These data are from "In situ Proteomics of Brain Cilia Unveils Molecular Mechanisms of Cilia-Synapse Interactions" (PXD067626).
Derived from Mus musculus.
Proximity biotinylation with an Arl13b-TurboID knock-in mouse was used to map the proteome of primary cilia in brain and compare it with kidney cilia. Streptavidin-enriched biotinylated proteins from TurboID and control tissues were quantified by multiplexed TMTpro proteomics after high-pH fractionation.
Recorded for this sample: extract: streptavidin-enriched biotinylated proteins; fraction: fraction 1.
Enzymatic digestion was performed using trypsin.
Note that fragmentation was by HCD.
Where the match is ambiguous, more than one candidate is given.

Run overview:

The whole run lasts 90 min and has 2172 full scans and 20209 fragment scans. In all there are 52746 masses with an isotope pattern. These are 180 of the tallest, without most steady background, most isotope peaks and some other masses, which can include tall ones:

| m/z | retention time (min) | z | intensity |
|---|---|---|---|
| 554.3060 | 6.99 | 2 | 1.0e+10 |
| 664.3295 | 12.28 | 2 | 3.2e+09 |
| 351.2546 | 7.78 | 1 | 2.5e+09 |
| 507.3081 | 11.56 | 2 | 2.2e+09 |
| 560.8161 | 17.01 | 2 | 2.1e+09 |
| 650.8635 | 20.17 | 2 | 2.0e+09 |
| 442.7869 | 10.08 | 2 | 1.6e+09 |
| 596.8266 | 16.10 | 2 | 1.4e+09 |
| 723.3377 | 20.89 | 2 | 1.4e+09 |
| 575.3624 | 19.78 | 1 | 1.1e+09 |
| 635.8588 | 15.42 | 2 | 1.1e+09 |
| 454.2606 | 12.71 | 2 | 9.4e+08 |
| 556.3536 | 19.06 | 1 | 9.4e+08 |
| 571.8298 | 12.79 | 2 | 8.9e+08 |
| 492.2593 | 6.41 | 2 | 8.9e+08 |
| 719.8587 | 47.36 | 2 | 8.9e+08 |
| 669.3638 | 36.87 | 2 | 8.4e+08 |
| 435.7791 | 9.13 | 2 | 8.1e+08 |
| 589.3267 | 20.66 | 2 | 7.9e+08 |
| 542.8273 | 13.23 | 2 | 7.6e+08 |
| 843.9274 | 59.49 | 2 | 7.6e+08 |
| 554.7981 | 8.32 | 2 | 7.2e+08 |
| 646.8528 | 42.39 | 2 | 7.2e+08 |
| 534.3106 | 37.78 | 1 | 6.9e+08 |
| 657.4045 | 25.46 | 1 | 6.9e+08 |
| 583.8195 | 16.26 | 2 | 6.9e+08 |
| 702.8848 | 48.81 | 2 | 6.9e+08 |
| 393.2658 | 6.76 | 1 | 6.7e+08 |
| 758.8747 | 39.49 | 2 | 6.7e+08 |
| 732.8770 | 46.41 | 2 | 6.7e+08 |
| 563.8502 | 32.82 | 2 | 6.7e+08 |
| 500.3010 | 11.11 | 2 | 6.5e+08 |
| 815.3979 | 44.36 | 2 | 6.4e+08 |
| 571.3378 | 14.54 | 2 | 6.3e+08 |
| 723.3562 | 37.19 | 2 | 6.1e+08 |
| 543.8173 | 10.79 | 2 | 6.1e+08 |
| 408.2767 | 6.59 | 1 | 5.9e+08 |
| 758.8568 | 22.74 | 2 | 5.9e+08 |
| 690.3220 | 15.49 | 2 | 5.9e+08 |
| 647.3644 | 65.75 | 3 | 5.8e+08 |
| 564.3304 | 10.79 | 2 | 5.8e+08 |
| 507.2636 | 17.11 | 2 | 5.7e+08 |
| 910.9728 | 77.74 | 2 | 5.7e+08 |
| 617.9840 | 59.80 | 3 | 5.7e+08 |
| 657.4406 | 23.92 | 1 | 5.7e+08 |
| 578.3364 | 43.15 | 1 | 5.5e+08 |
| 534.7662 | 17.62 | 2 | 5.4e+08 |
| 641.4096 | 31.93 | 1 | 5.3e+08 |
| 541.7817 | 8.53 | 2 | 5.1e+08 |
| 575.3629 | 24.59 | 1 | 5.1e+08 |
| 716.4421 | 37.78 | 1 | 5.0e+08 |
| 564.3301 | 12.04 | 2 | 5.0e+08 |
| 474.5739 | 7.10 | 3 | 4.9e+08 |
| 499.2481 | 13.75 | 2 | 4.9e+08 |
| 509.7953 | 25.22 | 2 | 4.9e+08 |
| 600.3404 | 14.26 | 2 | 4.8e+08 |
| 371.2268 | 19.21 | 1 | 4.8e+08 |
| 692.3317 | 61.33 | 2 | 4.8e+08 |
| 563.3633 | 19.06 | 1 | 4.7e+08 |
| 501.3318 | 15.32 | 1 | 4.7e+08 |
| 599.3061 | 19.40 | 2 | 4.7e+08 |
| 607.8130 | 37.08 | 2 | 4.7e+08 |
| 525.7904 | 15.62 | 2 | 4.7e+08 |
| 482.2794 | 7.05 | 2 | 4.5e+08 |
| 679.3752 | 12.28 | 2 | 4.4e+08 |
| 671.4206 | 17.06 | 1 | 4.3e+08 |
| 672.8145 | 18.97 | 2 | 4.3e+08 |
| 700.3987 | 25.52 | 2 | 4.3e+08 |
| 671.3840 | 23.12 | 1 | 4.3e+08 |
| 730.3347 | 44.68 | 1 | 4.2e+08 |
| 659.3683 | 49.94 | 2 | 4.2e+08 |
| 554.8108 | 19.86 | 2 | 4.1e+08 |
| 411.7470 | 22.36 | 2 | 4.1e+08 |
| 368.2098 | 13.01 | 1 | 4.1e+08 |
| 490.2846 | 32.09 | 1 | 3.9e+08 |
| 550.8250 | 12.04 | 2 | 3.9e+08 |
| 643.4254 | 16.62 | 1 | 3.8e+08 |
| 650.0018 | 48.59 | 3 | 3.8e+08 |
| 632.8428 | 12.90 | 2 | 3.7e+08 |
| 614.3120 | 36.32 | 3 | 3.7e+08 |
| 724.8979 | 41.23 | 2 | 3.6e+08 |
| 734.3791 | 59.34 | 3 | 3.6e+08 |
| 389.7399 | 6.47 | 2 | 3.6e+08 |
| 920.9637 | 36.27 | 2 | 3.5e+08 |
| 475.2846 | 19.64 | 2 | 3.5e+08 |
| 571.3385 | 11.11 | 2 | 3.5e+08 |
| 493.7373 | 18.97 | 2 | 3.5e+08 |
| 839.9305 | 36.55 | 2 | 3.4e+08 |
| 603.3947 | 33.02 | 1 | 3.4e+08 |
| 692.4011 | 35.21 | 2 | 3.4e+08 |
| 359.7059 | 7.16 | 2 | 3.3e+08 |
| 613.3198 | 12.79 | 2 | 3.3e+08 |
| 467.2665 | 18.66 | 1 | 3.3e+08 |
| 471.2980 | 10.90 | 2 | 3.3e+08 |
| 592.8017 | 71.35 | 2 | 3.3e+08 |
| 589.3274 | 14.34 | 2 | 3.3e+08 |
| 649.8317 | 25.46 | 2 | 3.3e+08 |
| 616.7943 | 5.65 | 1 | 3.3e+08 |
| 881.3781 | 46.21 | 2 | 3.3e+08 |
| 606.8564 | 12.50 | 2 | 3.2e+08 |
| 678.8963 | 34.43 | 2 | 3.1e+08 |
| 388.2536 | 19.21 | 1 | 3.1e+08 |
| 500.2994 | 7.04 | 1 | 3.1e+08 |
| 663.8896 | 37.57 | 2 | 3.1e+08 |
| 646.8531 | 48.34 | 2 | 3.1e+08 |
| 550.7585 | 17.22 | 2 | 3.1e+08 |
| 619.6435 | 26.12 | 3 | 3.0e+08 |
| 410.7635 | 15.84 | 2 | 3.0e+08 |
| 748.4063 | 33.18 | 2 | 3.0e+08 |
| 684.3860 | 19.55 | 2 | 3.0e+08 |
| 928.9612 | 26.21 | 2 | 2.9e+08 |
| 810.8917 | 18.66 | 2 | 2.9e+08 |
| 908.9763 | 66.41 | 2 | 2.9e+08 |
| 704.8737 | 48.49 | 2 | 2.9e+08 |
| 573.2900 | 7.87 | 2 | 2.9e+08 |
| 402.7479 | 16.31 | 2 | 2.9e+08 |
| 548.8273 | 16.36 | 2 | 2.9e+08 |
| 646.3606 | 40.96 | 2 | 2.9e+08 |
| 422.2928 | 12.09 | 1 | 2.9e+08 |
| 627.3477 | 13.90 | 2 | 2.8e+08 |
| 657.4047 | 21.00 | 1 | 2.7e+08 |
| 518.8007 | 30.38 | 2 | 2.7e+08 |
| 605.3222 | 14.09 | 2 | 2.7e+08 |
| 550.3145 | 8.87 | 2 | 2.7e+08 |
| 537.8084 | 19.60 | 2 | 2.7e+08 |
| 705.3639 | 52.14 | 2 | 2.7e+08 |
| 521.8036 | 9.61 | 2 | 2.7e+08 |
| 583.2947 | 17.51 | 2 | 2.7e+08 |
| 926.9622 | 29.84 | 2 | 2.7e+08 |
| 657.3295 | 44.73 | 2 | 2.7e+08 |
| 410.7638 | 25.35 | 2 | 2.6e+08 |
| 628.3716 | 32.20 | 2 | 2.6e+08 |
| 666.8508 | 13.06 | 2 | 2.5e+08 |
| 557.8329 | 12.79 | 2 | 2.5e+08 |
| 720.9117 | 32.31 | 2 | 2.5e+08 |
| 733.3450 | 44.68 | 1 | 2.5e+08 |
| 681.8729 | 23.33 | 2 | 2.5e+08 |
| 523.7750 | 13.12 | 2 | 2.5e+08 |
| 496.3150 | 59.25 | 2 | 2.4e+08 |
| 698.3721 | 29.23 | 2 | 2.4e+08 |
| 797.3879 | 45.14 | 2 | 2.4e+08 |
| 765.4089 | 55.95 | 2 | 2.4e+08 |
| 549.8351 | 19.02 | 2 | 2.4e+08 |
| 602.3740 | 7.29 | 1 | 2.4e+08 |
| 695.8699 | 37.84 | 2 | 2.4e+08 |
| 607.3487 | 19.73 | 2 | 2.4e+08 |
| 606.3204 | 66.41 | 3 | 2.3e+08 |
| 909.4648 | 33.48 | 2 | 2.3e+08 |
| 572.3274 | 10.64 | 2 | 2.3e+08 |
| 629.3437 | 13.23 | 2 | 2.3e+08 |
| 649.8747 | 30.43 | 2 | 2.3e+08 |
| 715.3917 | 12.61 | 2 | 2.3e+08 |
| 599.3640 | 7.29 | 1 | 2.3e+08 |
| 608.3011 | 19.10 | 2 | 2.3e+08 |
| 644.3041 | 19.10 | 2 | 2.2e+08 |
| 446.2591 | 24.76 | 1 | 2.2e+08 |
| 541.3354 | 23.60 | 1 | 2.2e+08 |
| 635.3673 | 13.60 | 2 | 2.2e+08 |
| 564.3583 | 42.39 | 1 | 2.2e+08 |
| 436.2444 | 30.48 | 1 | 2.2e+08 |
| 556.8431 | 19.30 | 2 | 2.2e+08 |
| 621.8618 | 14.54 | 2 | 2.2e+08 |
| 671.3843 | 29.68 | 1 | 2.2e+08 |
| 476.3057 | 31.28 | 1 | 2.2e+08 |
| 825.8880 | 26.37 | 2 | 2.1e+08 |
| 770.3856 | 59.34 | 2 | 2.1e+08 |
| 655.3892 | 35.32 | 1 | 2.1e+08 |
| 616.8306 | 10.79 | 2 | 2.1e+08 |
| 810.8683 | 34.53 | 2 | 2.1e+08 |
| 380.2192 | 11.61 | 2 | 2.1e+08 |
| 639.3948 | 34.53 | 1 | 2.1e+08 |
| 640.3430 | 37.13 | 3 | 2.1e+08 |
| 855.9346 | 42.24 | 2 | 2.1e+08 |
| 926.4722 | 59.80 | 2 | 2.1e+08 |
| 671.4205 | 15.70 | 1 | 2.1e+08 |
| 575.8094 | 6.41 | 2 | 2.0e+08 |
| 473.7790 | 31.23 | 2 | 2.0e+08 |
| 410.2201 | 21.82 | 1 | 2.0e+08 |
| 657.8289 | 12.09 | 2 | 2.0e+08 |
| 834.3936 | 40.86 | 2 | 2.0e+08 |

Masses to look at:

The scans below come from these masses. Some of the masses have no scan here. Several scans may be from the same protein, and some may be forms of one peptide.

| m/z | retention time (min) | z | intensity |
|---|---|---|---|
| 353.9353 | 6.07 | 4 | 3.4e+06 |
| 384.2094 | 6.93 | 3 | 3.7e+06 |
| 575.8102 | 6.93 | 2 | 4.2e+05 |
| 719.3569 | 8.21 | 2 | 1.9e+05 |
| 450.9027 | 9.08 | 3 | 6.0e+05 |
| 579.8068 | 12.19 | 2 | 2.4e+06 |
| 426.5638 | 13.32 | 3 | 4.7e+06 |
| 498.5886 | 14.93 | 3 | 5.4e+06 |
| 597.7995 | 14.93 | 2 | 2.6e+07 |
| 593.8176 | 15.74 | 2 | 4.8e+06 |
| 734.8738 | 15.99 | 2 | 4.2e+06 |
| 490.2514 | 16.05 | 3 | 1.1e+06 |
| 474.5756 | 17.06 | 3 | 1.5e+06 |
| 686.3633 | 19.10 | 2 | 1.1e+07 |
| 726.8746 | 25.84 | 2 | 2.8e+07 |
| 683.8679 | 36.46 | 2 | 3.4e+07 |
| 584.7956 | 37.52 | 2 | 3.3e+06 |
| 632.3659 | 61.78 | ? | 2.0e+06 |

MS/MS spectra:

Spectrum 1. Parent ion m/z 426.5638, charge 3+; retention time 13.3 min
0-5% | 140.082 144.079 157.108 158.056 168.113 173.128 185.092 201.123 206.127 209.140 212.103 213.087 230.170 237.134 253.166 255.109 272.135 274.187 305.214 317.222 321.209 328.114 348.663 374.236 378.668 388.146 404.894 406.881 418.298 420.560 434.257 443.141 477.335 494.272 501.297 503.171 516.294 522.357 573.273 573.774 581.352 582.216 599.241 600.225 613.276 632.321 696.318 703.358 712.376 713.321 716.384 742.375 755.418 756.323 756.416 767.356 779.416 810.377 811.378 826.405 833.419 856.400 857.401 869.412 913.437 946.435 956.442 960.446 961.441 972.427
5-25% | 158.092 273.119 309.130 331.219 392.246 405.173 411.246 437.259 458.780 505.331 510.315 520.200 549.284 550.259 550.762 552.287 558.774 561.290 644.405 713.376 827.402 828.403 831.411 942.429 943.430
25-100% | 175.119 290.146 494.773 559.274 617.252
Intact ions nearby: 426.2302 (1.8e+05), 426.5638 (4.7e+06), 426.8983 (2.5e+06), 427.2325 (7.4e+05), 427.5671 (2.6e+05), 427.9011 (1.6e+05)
Peak annotations:
175.119 → y1 +R
290.146 → y2 +D
405.173 → y3 +D
520.200 → y4 +D
617.252 → y5 +P
309.130 → y5++
392.246 → b1 +[+304.2071]-S
505.331 → b2 +L
331.219 → b3++ +R
437.259 → b5++ +PD
494.773 → b6++ +D
552.287 → b7++ +D
157.108 → y1-H2O
158.092 → y1-NH3
272.135 → y2-H2O
273.119 → y2-NH3
388.146 → y3-NH3
503.171 → y4-NH3
599.241 → y5-H2O
600.225 → y5-NH3
756.323 → y6-NH3
378.668 → y6-NH3++
869.412 → y7-NH3
644.405 → b3-NH3
477.335 → a2
420.560 → precursor-H2O+++
185.092 → int(PD-CO)
213.087 → int(PD)
328.114 → int(PDD)
443.141 → int(PDDD)
305.214 → tag ion
Possible peptides:
  [+304.2071]-SLRPDDDR (confidence 0.99)
From: Eukaryotic translation initiation factor 3 subunit A (Eif3a, P23116)

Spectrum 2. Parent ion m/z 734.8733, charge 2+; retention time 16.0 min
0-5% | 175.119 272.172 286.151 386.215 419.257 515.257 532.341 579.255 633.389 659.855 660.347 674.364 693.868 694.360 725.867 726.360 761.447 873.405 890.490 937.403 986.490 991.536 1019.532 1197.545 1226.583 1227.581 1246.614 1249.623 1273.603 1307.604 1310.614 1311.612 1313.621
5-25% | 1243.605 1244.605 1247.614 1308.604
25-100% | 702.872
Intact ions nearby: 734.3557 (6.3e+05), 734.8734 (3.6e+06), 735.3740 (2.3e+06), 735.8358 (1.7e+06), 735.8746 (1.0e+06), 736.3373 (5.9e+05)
Peak annotations:
175.119 → y1 +R
579.255 → y4 +EM[+15.9949]Q
937.403 → y7 +TQE
419.257 → b1 +[+304.2071]-N
532.341 → b2 +L
633.389 → b3 +T
761.447 → b4 +Q
890.490 → b5 +E
1019.532 → b6 +E
286.151 → y2-NH3
386.215 → y3-CH4SO
515.257 → y4-CH4SO
873.405 → y7-CH4SO
986.490 → y8-CH4SO
991.536 → a6
702.872 → precursor-CH4SO++
725.867 → precursor-H2O++
726.360 → precursor-NH3++
Possible peptides:
  [+304.2071]-NLTQEEM[+15.9949]QR (confidence 0.90)
From: Eukaryotic translation initiation factor 3 subunit A (Eif3a, P23116)

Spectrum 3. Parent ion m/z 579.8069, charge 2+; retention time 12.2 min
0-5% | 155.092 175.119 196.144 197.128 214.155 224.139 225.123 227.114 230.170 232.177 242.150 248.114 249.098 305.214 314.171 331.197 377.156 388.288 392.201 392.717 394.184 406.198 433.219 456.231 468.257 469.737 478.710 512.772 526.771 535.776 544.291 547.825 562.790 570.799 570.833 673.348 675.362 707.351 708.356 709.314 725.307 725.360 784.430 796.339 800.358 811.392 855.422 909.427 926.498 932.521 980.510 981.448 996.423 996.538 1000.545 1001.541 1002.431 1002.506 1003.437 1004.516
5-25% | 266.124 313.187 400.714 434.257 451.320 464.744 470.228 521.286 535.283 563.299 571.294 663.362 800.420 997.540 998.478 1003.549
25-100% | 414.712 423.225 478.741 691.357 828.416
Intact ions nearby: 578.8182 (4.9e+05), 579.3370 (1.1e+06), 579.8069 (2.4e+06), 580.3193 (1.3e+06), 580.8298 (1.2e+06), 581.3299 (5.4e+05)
Peak annotations:
331.197 → y3 +QLA
468.257 → y4 +H
725.360 → y6 +EQ
434.257 → b1 +[+304.2071]-E
563.299 → b2 +E
691.357 → b3 +Q
828.416 → b4 +H
414.712 → b4++
478.741 → b5++ +Q
535.283 → b6++ +L
313.187 → y3-H2O
314.171 → y3-NH3
707.351 → y6-H2O
673.348 → b3-H2O
811.392 → b4-NH3
406.198 → b4-NH3++
469.737 → b5-H2O++
470.228 → b5-NH3++
526.771 → b6-NH3++
663.362 → a3
800.420 → a4
570.799 → precursor-H2O++
571.294 → precursor-NH3++
214.155 → int(QL-CO)
242.150 → int(QL)
266.124 → int(QH)
394.184 → int(QHQ)
305.214 → tag ion
Possible peptides:
  [+304.2071]-EEQHQLA (confidence 0.98)
From: Eukaryotic translation initiation factor 3 subunit A (Eif3a, P23116)

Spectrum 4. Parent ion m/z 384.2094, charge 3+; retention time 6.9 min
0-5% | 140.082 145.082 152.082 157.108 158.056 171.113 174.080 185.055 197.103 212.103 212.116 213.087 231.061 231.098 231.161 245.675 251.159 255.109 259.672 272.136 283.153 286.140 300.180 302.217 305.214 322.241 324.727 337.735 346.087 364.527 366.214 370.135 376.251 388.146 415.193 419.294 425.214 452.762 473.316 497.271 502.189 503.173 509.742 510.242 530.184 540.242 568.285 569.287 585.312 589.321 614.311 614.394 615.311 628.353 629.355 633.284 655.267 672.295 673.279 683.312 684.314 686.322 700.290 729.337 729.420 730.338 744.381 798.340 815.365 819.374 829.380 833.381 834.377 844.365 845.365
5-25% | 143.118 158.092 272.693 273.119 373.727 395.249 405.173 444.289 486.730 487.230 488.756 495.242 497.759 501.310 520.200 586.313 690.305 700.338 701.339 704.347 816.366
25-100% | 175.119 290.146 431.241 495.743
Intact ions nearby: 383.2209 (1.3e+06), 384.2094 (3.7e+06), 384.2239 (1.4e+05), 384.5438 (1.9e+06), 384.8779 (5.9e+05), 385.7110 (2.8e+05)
Peak annotations:
175.119 → y1 +R
290.146 → y2 +D
405.173 → y3 +D
520.200 → y4 +D
633.284 → y5 +L
690.305 → y6 +G
231.161 → b1++ +[+304.2071]-R
259.672 → b2++ +G
373.727 → b4++ +LD
431.241 → b5++ +D
488.756 → b6++ +D
157.108 → y1-H2O
158.092 → y1-NH3
272.136 → y2-H2O
273.119 → y2-NH3
388.146 → y3-NH3
502.189 → y4-H2O
503.173 → y4-NH3
672.295 → y6-H2O
673.279 → y6-NH3
501.310 → b2-NH3
251.159 → b2-NH3++
614.394 → b3-NH3
729.420 → b4-NH3
143.118 → int(GL-CO)
171.113 → int(GL)
231.061 → int(DD)
286.140 → int(GLD)
346.087 → int(DDD)
305.214 → tag ion
Possible peptides:
  [+304.2071]-RGLDDDR (confidence 0.99)
From: Eukaryotic translation initiation factor 3 subunit A (Eif3a, P23116)

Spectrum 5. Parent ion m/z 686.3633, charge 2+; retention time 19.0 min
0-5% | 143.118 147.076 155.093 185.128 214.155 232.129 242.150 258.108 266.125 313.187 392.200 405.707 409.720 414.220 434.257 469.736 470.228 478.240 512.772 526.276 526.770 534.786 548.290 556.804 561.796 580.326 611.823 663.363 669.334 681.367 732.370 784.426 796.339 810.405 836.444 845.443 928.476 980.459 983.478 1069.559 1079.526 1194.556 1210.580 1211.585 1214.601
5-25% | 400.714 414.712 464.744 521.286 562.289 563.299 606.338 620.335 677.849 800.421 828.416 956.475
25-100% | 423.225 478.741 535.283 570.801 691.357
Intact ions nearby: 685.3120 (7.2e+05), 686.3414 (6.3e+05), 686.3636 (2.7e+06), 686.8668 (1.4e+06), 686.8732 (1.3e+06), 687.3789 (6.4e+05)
Against scan 3, this peptide measures about 213.11 Da heavier. Shared peaks include scan 3's b1, b2, b3, b4, b4++, b5++ and b6++. Shifted by that mass: scan 3's y4 to 681.367 (y6 here).
Peak annotations:
232.129 → y2 +VN
681.367 → y6
469.736 → y8++ +EQ
434.257 → b1 +[+304.2071]-E
563.299 → b2 +E
691.357 → b3 +Q
828.416 → b4 +H
414.712 → b4++
956.475 → b5 +Q
478.741 → b5++
1069.559 → b6 +L
535.283 → b6++
570.801 → b7++ +A
620.335 → b8++ +V
810.405 → b4-H2O
405.707 → b4-H2O++
470.228 → b5-NH3++
526.276 → b6-H2O++
526.770 → b6-NH3++
561.796 → b7-H2O++
562.289 → b7-NH3++
611.823 → b8-NH3++
663.363 → a3
800.421 → a4
928.476 → a5
677.849 → precursor-NH3++
185.128 → int(LA)
214.155 → int(QL-CO)
242.150 → int(QL)
258.108 → int(EQ)
266.125 → int(QH)
313.187 → int(QLA)
Possible peptides:
  [+304.2071]-EEQHQLAVN (confidence 0.99)
From: Eukaryotic translation initiation factor 3 subunit A (Eif3a, P23116)

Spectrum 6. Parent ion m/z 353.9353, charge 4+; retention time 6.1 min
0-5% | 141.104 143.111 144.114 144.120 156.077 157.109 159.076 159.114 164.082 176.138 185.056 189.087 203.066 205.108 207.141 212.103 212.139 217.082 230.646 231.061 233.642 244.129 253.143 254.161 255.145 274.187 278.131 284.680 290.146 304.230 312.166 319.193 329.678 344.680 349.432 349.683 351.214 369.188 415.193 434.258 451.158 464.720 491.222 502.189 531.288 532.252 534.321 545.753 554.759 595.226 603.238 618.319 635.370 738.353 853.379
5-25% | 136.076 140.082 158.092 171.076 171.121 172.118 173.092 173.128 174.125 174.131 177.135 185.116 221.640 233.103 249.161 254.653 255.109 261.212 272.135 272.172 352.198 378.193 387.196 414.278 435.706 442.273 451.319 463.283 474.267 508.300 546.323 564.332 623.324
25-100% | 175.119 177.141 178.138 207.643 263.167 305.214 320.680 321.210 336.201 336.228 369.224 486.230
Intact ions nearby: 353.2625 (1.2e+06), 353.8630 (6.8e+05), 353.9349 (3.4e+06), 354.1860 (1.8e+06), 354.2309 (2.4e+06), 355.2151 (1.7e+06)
Peak annotations:
175.119 → y1 +R
272.172 → y2 +P
369.224 → y3 +P
185.116 → y3++
263.167 → y4++ +R
320.680 → y5++ +D
378.193 → y6++ +D
435.706 → y7++ +D
486.230 → y8++ +T
442.273 → b1 +[+304.2071]-H
221.640 → b1++
329.678 → b3++ +TD
157.109 → y1-H2O
158.092 → y1-NH3
254.161 → y2-H2O
255.145 → y2-NH3
351.214 → y3-H2O
352.198 → y3-NH3
508.300 → y4-NH3
254.653 → y4-NH3++
623.324 → y5-NH3
312.166 → y5-NH3++
738.353 → y6-NH3
369.188 → y6-H2O++
853.379 → y7-NH3
414.278 → a1
349.432 → precursor-H2O++++
349.683 → precursor-NH3++++
502.189 → int(DDDR)
305.214 → tag ion
Possible peptides:
  [+304.2071]-HTDDDRPPR (confidence 0.99)
From: Eukaryotic translation initiation factor 3 subunit A (Eif3a, P23116)

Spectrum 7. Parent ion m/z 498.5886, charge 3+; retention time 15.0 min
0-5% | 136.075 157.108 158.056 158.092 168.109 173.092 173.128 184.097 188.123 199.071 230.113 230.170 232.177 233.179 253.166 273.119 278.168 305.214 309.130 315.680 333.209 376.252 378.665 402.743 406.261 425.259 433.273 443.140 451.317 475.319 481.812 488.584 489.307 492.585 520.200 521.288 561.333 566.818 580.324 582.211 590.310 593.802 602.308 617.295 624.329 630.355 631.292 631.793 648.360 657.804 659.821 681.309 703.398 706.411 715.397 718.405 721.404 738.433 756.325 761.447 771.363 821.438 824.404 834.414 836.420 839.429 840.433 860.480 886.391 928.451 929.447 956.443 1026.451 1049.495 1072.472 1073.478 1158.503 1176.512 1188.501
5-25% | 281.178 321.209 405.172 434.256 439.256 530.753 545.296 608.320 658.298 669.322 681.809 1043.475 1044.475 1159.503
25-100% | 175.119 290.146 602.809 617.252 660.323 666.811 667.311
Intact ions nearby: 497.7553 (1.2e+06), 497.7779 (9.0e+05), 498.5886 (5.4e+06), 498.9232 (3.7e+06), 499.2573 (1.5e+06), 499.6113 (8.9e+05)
Compared with scan 1, the neutral mass is about 216.07 Da heavier. The peaks in common include that scan's y1, y2, y3, y4, y5 and y5++. Shifted by that mass, divided by the ion's charge: that scan's b1 to 608.320 (b3 here), b2 to 721.404 (b4 here), b3++ to 439.256 (b5++ here), b5++ to 545.296 (b7++ here), b6++ to 602.809 (b8++ here).
Peak annotations:
175.119 → y1 +R
290.146 → y2 +D
405.172 → y3 +D
520.200 → y4 +D
617.252 → y5 +P
309.130 → y5++
530.753 → y9++
434.256 → b1 +[+304.2071]-E
521.288 → b2 +S
608.320 → b3 +S
721.404 → b4 +L
439.256 → b5++ +R
545.296 → b7++ +PD
602.809 → b8++ +D
660.323 → b9++ +D
157.108 → y1-H2O
158.092 → y1-NH3
273.119 → y2-NH3
756.325 → y6-NH3
378.665 → y6-NH3++
956.443 → y8-NH3
1043.475 → y9-NH3
590.310 → b3-H2O
703.398 → b4-H2O
860.480 → b5-NH3
593.802 → b8-H2O++
406.261 → a1
580.324 → a3
492.585 → precursor-H2O+++
443.140 → int(PDDD)
305.214 → tag ion
Possible peptides:
  [+304.2071]-ESSLRPDDDR (confidence 0.99)
From: Eukaryotic translation initiation factor 3 subunit A (Eif3a, P23116)

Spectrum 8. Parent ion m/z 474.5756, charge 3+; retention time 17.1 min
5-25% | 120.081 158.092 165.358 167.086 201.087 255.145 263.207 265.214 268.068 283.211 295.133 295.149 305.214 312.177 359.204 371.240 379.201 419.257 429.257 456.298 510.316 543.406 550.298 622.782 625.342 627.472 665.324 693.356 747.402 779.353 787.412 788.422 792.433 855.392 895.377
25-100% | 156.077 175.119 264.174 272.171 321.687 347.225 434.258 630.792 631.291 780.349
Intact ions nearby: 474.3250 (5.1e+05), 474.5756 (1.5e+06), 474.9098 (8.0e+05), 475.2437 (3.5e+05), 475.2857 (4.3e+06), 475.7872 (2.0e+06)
Peak annotations:
175.119 → y1 +R
272.171 → y2 +P
371.240 → y3 +V
264.174 → y4++ +R
321.687 → y5++ +D
379.201 → y6++ +D
419.257 → b1 +[+304.2071]-N
550.298 → b2 +M
665.324 → b3 +D
780.349 → b4 +D
895.377 → b5 +D
158.092 → y1-NH3
255.145 → y2-NH3
510.316 → y4-NH3
625.342 → y5-NH3
855.392 → y7-NH3
305.214 → tag ion
Possible peptides:
  [+304.2071]-NMDDDRVPR (confidence 0.99)
From: Eukaryotic translation initiation factor 3 subunit A (Eif3a, P23116)

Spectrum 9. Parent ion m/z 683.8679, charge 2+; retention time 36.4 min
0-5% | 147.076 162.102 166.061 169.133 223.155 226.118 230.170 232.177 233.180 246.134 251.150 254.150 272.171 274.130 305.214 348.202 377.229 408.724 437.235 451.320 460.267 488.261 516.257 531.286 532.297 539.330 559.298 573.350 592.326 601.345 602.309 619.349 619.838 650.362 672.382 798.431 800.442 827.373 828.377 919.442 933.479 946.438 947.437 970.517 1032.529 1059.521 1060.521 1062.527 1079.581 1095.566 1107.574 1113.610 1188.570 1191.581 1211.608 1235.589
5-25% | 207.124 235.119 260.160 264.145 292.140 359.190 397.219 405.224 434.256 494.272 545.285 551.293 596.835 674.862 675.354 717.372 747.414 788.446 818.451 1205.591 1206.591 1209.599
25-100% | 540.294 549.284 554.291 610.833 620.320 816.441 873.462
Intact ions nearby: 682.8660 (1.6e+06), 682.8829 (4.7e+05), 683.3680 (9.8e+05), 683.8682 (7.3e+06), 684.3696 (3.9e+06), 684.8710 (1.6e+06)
Peak annotations:
147.076 → y1 +Q
260.160 → y2 +L
397.219 → y3 +H
494.272 → y4 +P
551.293 → y5 +G
650.362 → y6 +V
747.414 → y7 +P
818.451 → y8 +A
933.479 → y9 +D
434.256 → b1 +[+304.2071]-E
549.284 → b2 +D
620.320 → b3 +A
717.372 → b4 +P
816.441 → b5 +V
873.462 → b6 +G
970.517 → b7 +P
1107.574 → b8 +H
554.291 → b8++
610.833 → b9++ +L
602.309 → b3-H2O
798.431 → b5-H2O
545.285 → b8-H2O++
592.326 → a3
788.446 → a5
1079.581 → a8
674.862 → precursor-H2O++
675.354 → precursor-NH3++
207.124 → int(PH-CO)
223.155 → int(HL-CO)
235.119 → int(PH)
251.150 → int(HL)
254.150 → int(PVG)
292.140 → int(GPH)
348.202 → int(PHL)
405.224 → int(GPHL)
488.261 → int(PVGPH)
601.345 → int(PVGPHL)
305.214 → tag ion
Possible peptides:
  [+304.2071]-EDAPVGPHLQ (confidence 0.99)
From: Eukaryotic translation initiation factor 3 subunit A (Eif3a, P23116)

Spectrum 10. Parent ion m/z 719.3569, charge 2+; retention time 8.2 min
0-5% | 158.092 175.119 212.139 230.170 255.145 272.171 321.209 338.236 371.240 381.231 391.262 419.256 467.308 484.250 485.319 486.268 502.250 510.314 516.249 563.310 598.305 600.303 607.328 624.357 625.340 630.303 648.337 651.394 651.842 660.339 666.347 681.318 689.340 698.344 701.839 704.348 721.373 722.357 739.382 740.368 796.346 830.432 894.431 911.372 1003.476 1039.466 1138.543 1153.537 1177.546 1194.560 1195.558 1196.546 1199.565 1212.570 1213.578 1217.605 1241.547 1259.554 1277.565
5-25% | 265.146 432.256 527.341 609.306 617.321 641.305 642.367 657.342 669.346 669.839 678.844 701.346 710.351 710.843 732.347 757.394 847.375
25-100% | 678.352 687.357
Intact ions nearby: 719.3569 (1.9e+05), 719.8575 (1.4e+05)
Compared with scan 8, the neutral mass is about 15.99 Da heavier. The peaks in common include that scan's b1, y1, y2 and y3. Shifted by that mass: that scan's b3 to 681.318, b4 to 796.346, b5 to 911.372.
Peak annotations:
175.119 → y1 +R
272.171 → y2 +P
371.240 → y3 +V
527.341 → y4 +R
642.367 → y5 +D
757.394 → y6 +D
419.256 → b1 +[+304.2071]-N
681.318 → b3 +M[+15.9949]D
796.346 → b4 +D
911.372 → b5 +D
158.092 → y1-NH3
255.145 → y2-NH3
510.314 → y4-NH3
624.357 → y5-H2O
625.340 → y5-NH3
739.382 → y6-H2O
740.368 → y6-NH3
617.321 → b3-CH4SO
732.347 → b4-CH4SO
847.375 → b5-CH4SO
1003.476 → b6-CH4SO
391.262 → a1
687.357 → precursor-CH4SO++
710.351 → precursor-H2O++
710.843 → precursor-NH3++
Possible peptides:
  [+304.2071]-NM[+15.9949]DDDRVPR (confidence 0.99)
From: Eukaryotic translation initiation factor 3 subunit A (Eif3a, P23116)

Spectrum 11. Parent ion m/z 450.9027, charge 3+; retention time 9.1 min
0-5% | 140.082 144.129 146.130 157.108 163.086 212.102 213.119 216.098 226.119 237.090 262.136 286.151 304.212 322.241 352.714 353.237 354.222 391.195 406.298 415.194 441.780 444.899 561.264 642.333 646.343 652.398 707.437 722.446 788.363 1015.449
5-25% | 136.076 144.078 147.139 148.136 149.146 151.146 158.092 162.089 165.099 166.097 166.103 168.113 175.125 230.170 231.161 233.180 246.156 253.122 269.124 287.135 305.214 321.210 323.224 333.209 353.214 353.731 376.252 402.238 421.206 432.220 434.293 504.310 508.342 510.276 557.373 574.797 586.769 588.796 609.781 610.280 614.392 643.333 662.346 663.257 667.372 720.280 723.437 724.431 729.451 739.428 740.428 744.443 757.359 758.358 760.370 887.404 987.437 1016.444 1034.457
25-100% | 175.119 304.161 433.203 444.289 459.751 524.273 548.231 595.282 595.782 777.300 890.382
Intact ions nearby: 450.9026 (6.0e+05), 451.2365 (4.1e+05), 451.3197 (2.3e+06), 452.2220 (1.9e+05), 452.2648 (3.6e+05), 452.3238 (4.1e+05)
Peak annotations:
175.119 → y1 +R
304.161 → y2 +E
433.203 → y3 +E
548.231 → y4 +D
663.257 → y5 +D
720.280 → y6 +G
777.300 → y7 +G
890.382 → y8 +L
231.161 → b1++ +[+304.2071]-R
402.238 → b5++
459.751 → b6++ +D
524.273 → b7++ +E
588.796 → b8++ +E
157.108 → y1-H2O
158.092 → y1-NH3
286.151 → y2-H2O
287.135 → y2-NH3
415.194 → y3-H2O
557.373 → b2-NH3
614.392 → b3-NH3
444.899 → precursor-H2O+++
305.214 → tag ion
Possible peptides:
  [+304.2071]-RLGGDDEER (confidence 0.99)
From: Eukaryotic translation initiation factor 3 subunit A (Eif3a, P23116)

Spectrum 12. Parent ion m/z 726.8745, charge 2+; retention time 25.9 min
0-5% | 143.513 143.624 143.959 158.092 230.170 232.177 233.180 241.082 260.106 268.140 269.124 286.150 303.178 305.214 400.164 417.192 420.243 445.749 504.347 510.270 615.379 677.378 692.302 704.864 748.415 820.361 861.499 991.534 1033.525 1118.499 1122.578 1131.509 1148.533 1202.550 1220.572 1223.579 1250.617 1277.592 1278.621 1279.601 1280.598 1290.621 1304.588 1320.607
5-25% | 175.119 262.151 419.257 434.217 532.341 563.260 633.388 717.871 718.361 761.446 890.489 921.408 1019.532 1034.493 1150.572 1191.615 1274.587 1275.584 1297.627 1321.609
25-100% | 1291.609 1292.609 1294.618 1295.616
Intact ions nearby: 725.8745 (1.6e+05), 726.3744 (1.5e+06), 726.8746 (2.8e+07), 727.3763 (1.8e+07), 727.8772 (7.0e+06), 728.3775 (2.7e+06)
Against scan 2, the neutral mass is about 16.00 Da lighter. Shared peaks include scan 2's b1, b2, b3, b4, b5, b6 and y1. Moved by the same mass: that scan's y4 to 563.260, y7 to 921.408.
Peak annotations:
175.119 → y1 +R
303.178 → y2 +Q
434.217 → y3 +M
563.260 → y4 +E
692.302 → y5 +E
820.361 → y6 +Q
921.408 → y7 +T
1034.493 → y8 +L
419.257 → b1 +[+304.2071]-N
532.341 → b2 +L
633.388 → b3 +T
761.446 → b4 +Q
890.489 → b5 +E
1019.532 → b6 +E
1150.572 → b7 +M
1278.621 → b8 +Q
158.092 → y1-NH3
286.150 → y2-NH3
417.192 → y3-NH3
615.379 → b3-H2O
504.347 → a2
991.534 → a6
1122.578 → a7
717.871 → precursor-H2O++
718.361 → precursor-NH3++
305.214 → tag ion
Possible peptides:
  [+304.2071]-NLTQEEMQR (confidence 0.99)
From: Eukaryotic translation initiation factor 3 subunit A (Eif3a, P23116)

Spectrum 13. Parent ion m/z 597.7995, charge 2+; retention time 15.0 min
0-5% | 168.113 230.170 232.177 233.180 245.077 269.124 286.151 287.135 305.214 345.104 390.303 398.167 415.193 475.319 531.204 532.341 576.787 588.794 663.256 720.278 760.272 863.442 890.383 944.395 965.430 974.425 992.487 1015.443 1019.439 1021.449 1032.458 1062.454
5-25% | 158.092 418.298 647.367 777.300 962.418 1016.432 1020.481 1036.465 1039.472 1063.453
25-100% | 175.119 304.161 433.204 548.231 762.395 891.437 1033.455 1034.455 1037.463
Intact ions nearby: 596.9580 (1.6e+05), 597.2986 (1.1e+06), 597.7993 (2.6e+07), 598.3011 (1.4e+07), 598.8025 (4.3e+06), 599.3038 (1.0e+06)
Against scan 11, this peptide measures about 156.10 Da lighter. Recurring here: that scan's y1, y2, y3, y4, y5, y6 and y7.
Peak annotations:
175.119 → y1 +R
304.161 → y2 +E
433.204 → y3 +E
548.231 → y4 +D
663.256 → y5 +D
720.278 → y6 +G
777.300 → y7 +G
418.298 → b1 +[+304.2071]-L
475.319 → b2 +G
532.341 → b3 +G
647.367 → b4 +D
762.395 → b5 +D
891.437 → b6 +E
1020.481 → b7 +E
158.092 → y1-NH3
286.151 → y2-H2O
287.135 → y2-NH3
415.193 → y3-H2O
531.204 → y4-NH3
760.272 → y7-NH3
390.303 → a1
863.442 → a6
992.487 → a7
588.794 → precursor-H2O++
245.077 → int(DE)
345.104 → int(GGDD)
305.214 → tag ion
Possible peptides:
  [+304.2071]-LGGDDEER (confidence 0.99)
From: Eukaryotic translation initiation factor 3 subunit A (Eif3a, P23116)

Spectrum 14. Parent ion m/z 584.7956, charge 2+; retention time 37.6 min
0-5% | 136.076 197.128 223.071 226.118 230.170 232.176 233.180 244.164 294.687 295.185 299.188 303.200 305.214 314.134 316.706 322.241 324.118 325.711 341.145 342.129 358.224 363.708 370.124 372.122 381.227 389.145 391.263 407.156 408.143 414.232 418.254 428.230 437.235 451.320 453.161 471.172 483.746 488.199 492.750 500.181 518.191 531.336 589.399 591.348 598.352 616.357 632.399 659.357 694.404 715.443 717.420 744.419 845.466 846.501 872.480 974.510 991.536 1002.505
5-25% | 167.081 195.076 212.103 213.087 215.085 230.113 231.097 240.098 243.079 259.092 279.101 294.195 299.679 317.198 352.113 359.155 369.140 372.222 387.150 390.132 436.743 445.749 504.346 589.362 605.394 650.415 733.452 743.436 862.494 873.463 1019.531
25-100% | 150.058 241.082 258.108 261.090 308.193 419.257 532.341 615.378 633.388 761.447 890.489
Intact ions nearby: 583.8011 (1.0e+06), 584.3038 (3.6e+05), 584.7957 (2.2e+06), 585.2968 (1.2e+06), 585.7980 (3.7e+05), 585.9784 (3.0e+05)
Relative to scan 12, this peptide measures about 284.16 Da lighter. Recurring here: that scan's b1, b2, b3, b4, b5 and b6. Moved by the same mass: scan 12's y3 to 150.058 (y1 here), y4 to 279.101 (y2 here), y5 to 408.143 (y3 here).
Peak annotations:
150.058 → y1 +M
279.101 → y2 +E
408.143 → y3 +E
419.257 → b1 +[+304.2071]-N
532.341 → b2 +L
633.388 → b3 +T
761.447 → b4 +Q
890.489 → b5 +E
1019.531 → b6 +E
261.090 → y2-H2O
390.132 → y3-H2O
518.191 → y4-H2O
615.378 → b3-H2O
616.357 → b3-NH3
743.436 → b4-H2O
744.419 → b4-NH3
872.480 → b5-H2O
873.463 → b5-NH3
1002.505 → b6-NH3
391.263 → a1
504.346 → a2
605.394 → a3
733.452 → a4
862.494 → a5
991.536 → a6
212.103 → int(TQ-H2O)
230.113 → int(TQ)
231.097 → int(EE-CO)
240.098 → int(QE-H2O)
241.082 → int(EE-H2O)
258.108 → int(QE)
259.092 → int(EE)
341.145 → int(TQE-H2O)
359.155 → int(TQE)
369.140 → int(QEE-H2O)
387.150 → int(QEE)
488.199 → int(TQEE)
305.214 → tag ion
Possible peptides:
  [+304.2071]-NLTQEEM (confidence 0.99)
From: Eukaryotic translation initiation factor 3 subunit A (Eif3a, P23116)

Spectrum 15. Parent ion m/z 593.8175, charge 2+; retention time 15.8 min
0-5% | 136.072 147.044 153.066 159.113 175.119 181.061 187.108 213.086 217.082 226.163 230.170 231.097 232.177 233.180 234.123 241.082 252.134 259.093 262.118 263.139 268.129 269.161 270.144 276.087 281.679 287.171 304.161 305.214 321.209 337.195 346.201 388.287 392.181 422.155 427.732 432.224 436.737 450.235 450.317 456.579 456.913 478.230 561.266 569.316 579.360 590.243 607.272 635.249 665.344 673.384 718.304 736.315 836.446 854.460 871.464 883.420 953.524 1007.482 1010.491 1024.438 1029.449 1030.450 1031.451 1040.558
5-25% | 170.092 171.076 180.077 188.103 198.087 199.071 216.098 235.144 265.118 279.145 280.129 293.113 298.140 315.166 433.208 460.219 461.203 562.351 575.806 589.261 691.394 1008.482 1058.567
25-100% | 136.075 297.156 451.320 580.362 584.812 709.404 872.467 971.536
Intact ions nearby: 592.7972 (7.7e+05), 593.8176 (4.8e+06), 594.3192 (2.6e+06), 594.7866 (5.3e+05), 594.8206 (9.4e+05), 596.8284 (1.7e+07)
Peak annotations:
451.320 → y1 +K[+304.2071]
580.362 → y2 +E
709.404 → y3 +E
872.467 → y4 +Y
436.737 → y4++
971.536 → y5 +V
1058.567 → y6 +S
216.098 → b2 +QS
315.166 → b3 +V
478.230 → b4 +Y
607.272 → b5 +E
736.315 → b6 +E
562.351 → y2-H2O
691.394 → y3-H2O
854.460 → y4-H2O
427.732 → y4-H2O++
953.524 → y5-H2O
1040.558 → y6-H2O
198.087 → b2-H2O
199.071 → b2-NH3
297.156 → b3-H2O
298.140 → b3-NH3
460.219 → b4-H2O
461.203 → b4-NH3
589.261 → b5-H2O
590.243 → b5-NH3
718.304 → b6-H2O
188.103 → a2
287.171 → a3
450.235 → a4
584.812 → precursor-H2O++
159.113 → int(SV-CO)
187.108 → int(SV)
231.097 → int(EE-CO)
235.144 → int(VY-CO)
241.082 → int(EE-H2O)
259.093 → int(EE)
263.139 → int(VY)
265.118 → int(YE-CO)
293.113 → int(YE)
392.181 → int(VYE)
422.155 → int(YEE)
136.075 → immonium Y
305.214 → tag ion
Possible peptides:
  QSVYEEK[+304.2071] (confidence 0.99)
From: Eukaryotic translation initiation factor 3 subunit A (Eif3a, P23116)

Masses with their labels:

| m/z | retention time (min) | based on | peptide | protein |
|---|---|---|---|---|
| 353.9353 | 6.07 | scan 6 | [+304.2071]-HTDDDRPPR | Eif3a |
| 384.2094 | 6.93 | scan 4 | [+304.2071]-RGLDDDR | Eif3a |
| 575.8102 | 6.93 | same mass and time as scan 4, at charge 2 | [+304.2071]-RGLDDDR | Eif3a |
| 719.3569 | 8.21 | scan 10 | [+304.2071]-NM[+15.9949]DDDRVPR | Eif3a |
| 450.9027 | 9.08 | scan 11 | [+304.2071]-RLGGDDEER | Eif3a |
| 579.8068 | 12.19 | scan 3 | [+304.2071]-EEQHQLA | Eif3a |
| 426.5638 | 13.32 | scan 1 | [+304.2071]-SLRPDDDR | Eif3a |
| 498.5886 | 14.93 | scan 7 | [+304.2071]-ESSLRPDDDR | Eif3a |
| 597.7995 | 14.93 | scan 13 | [+304.2071]-LGGDDEER | Eif3a |
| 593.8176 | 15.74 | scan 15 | QSVYEEK[+304.2071] | Eif3a |
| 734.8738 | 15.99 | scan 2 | [+304.2071]-NLTQEEM[+15.9949]QR | Eif3a |
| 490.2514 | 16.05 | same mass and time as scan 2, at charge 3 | [+304.2071]-NLTQEEM[+15.9949]QR | Eif3a |
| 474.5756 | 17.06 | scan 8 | [+304.2071]-NMDDDRVPR | Eif3a |
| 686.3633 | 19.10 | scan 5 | [+304.2071]-EEQHQLAVN | Eif3a |
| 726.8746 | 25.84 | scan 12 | [+304.2071]-NLTQEEMQR | Eif3a |
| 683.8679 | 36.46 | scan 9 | [+304.2071]-EDAPVGPHLQ | Eif3a |
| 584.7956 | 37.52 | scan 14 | [+304.2071]-NLTQEEM | Eif3a |
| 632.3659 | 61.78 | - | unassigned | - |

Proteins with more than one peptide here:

- Scans 1, 2, 3, 4, 5, 6, 7, 8, 9, 10, 11, 12, 13, 14 and 15: 13 peptides of Eukaryotic translation initiation factor 3 subunit A (Eif3a, P23116). These scans cover residues 309-317, 503-512, 547-555, 769-775, 938-956, 960-966, 1011-1019 and 1112-1120 of its 1344 residues.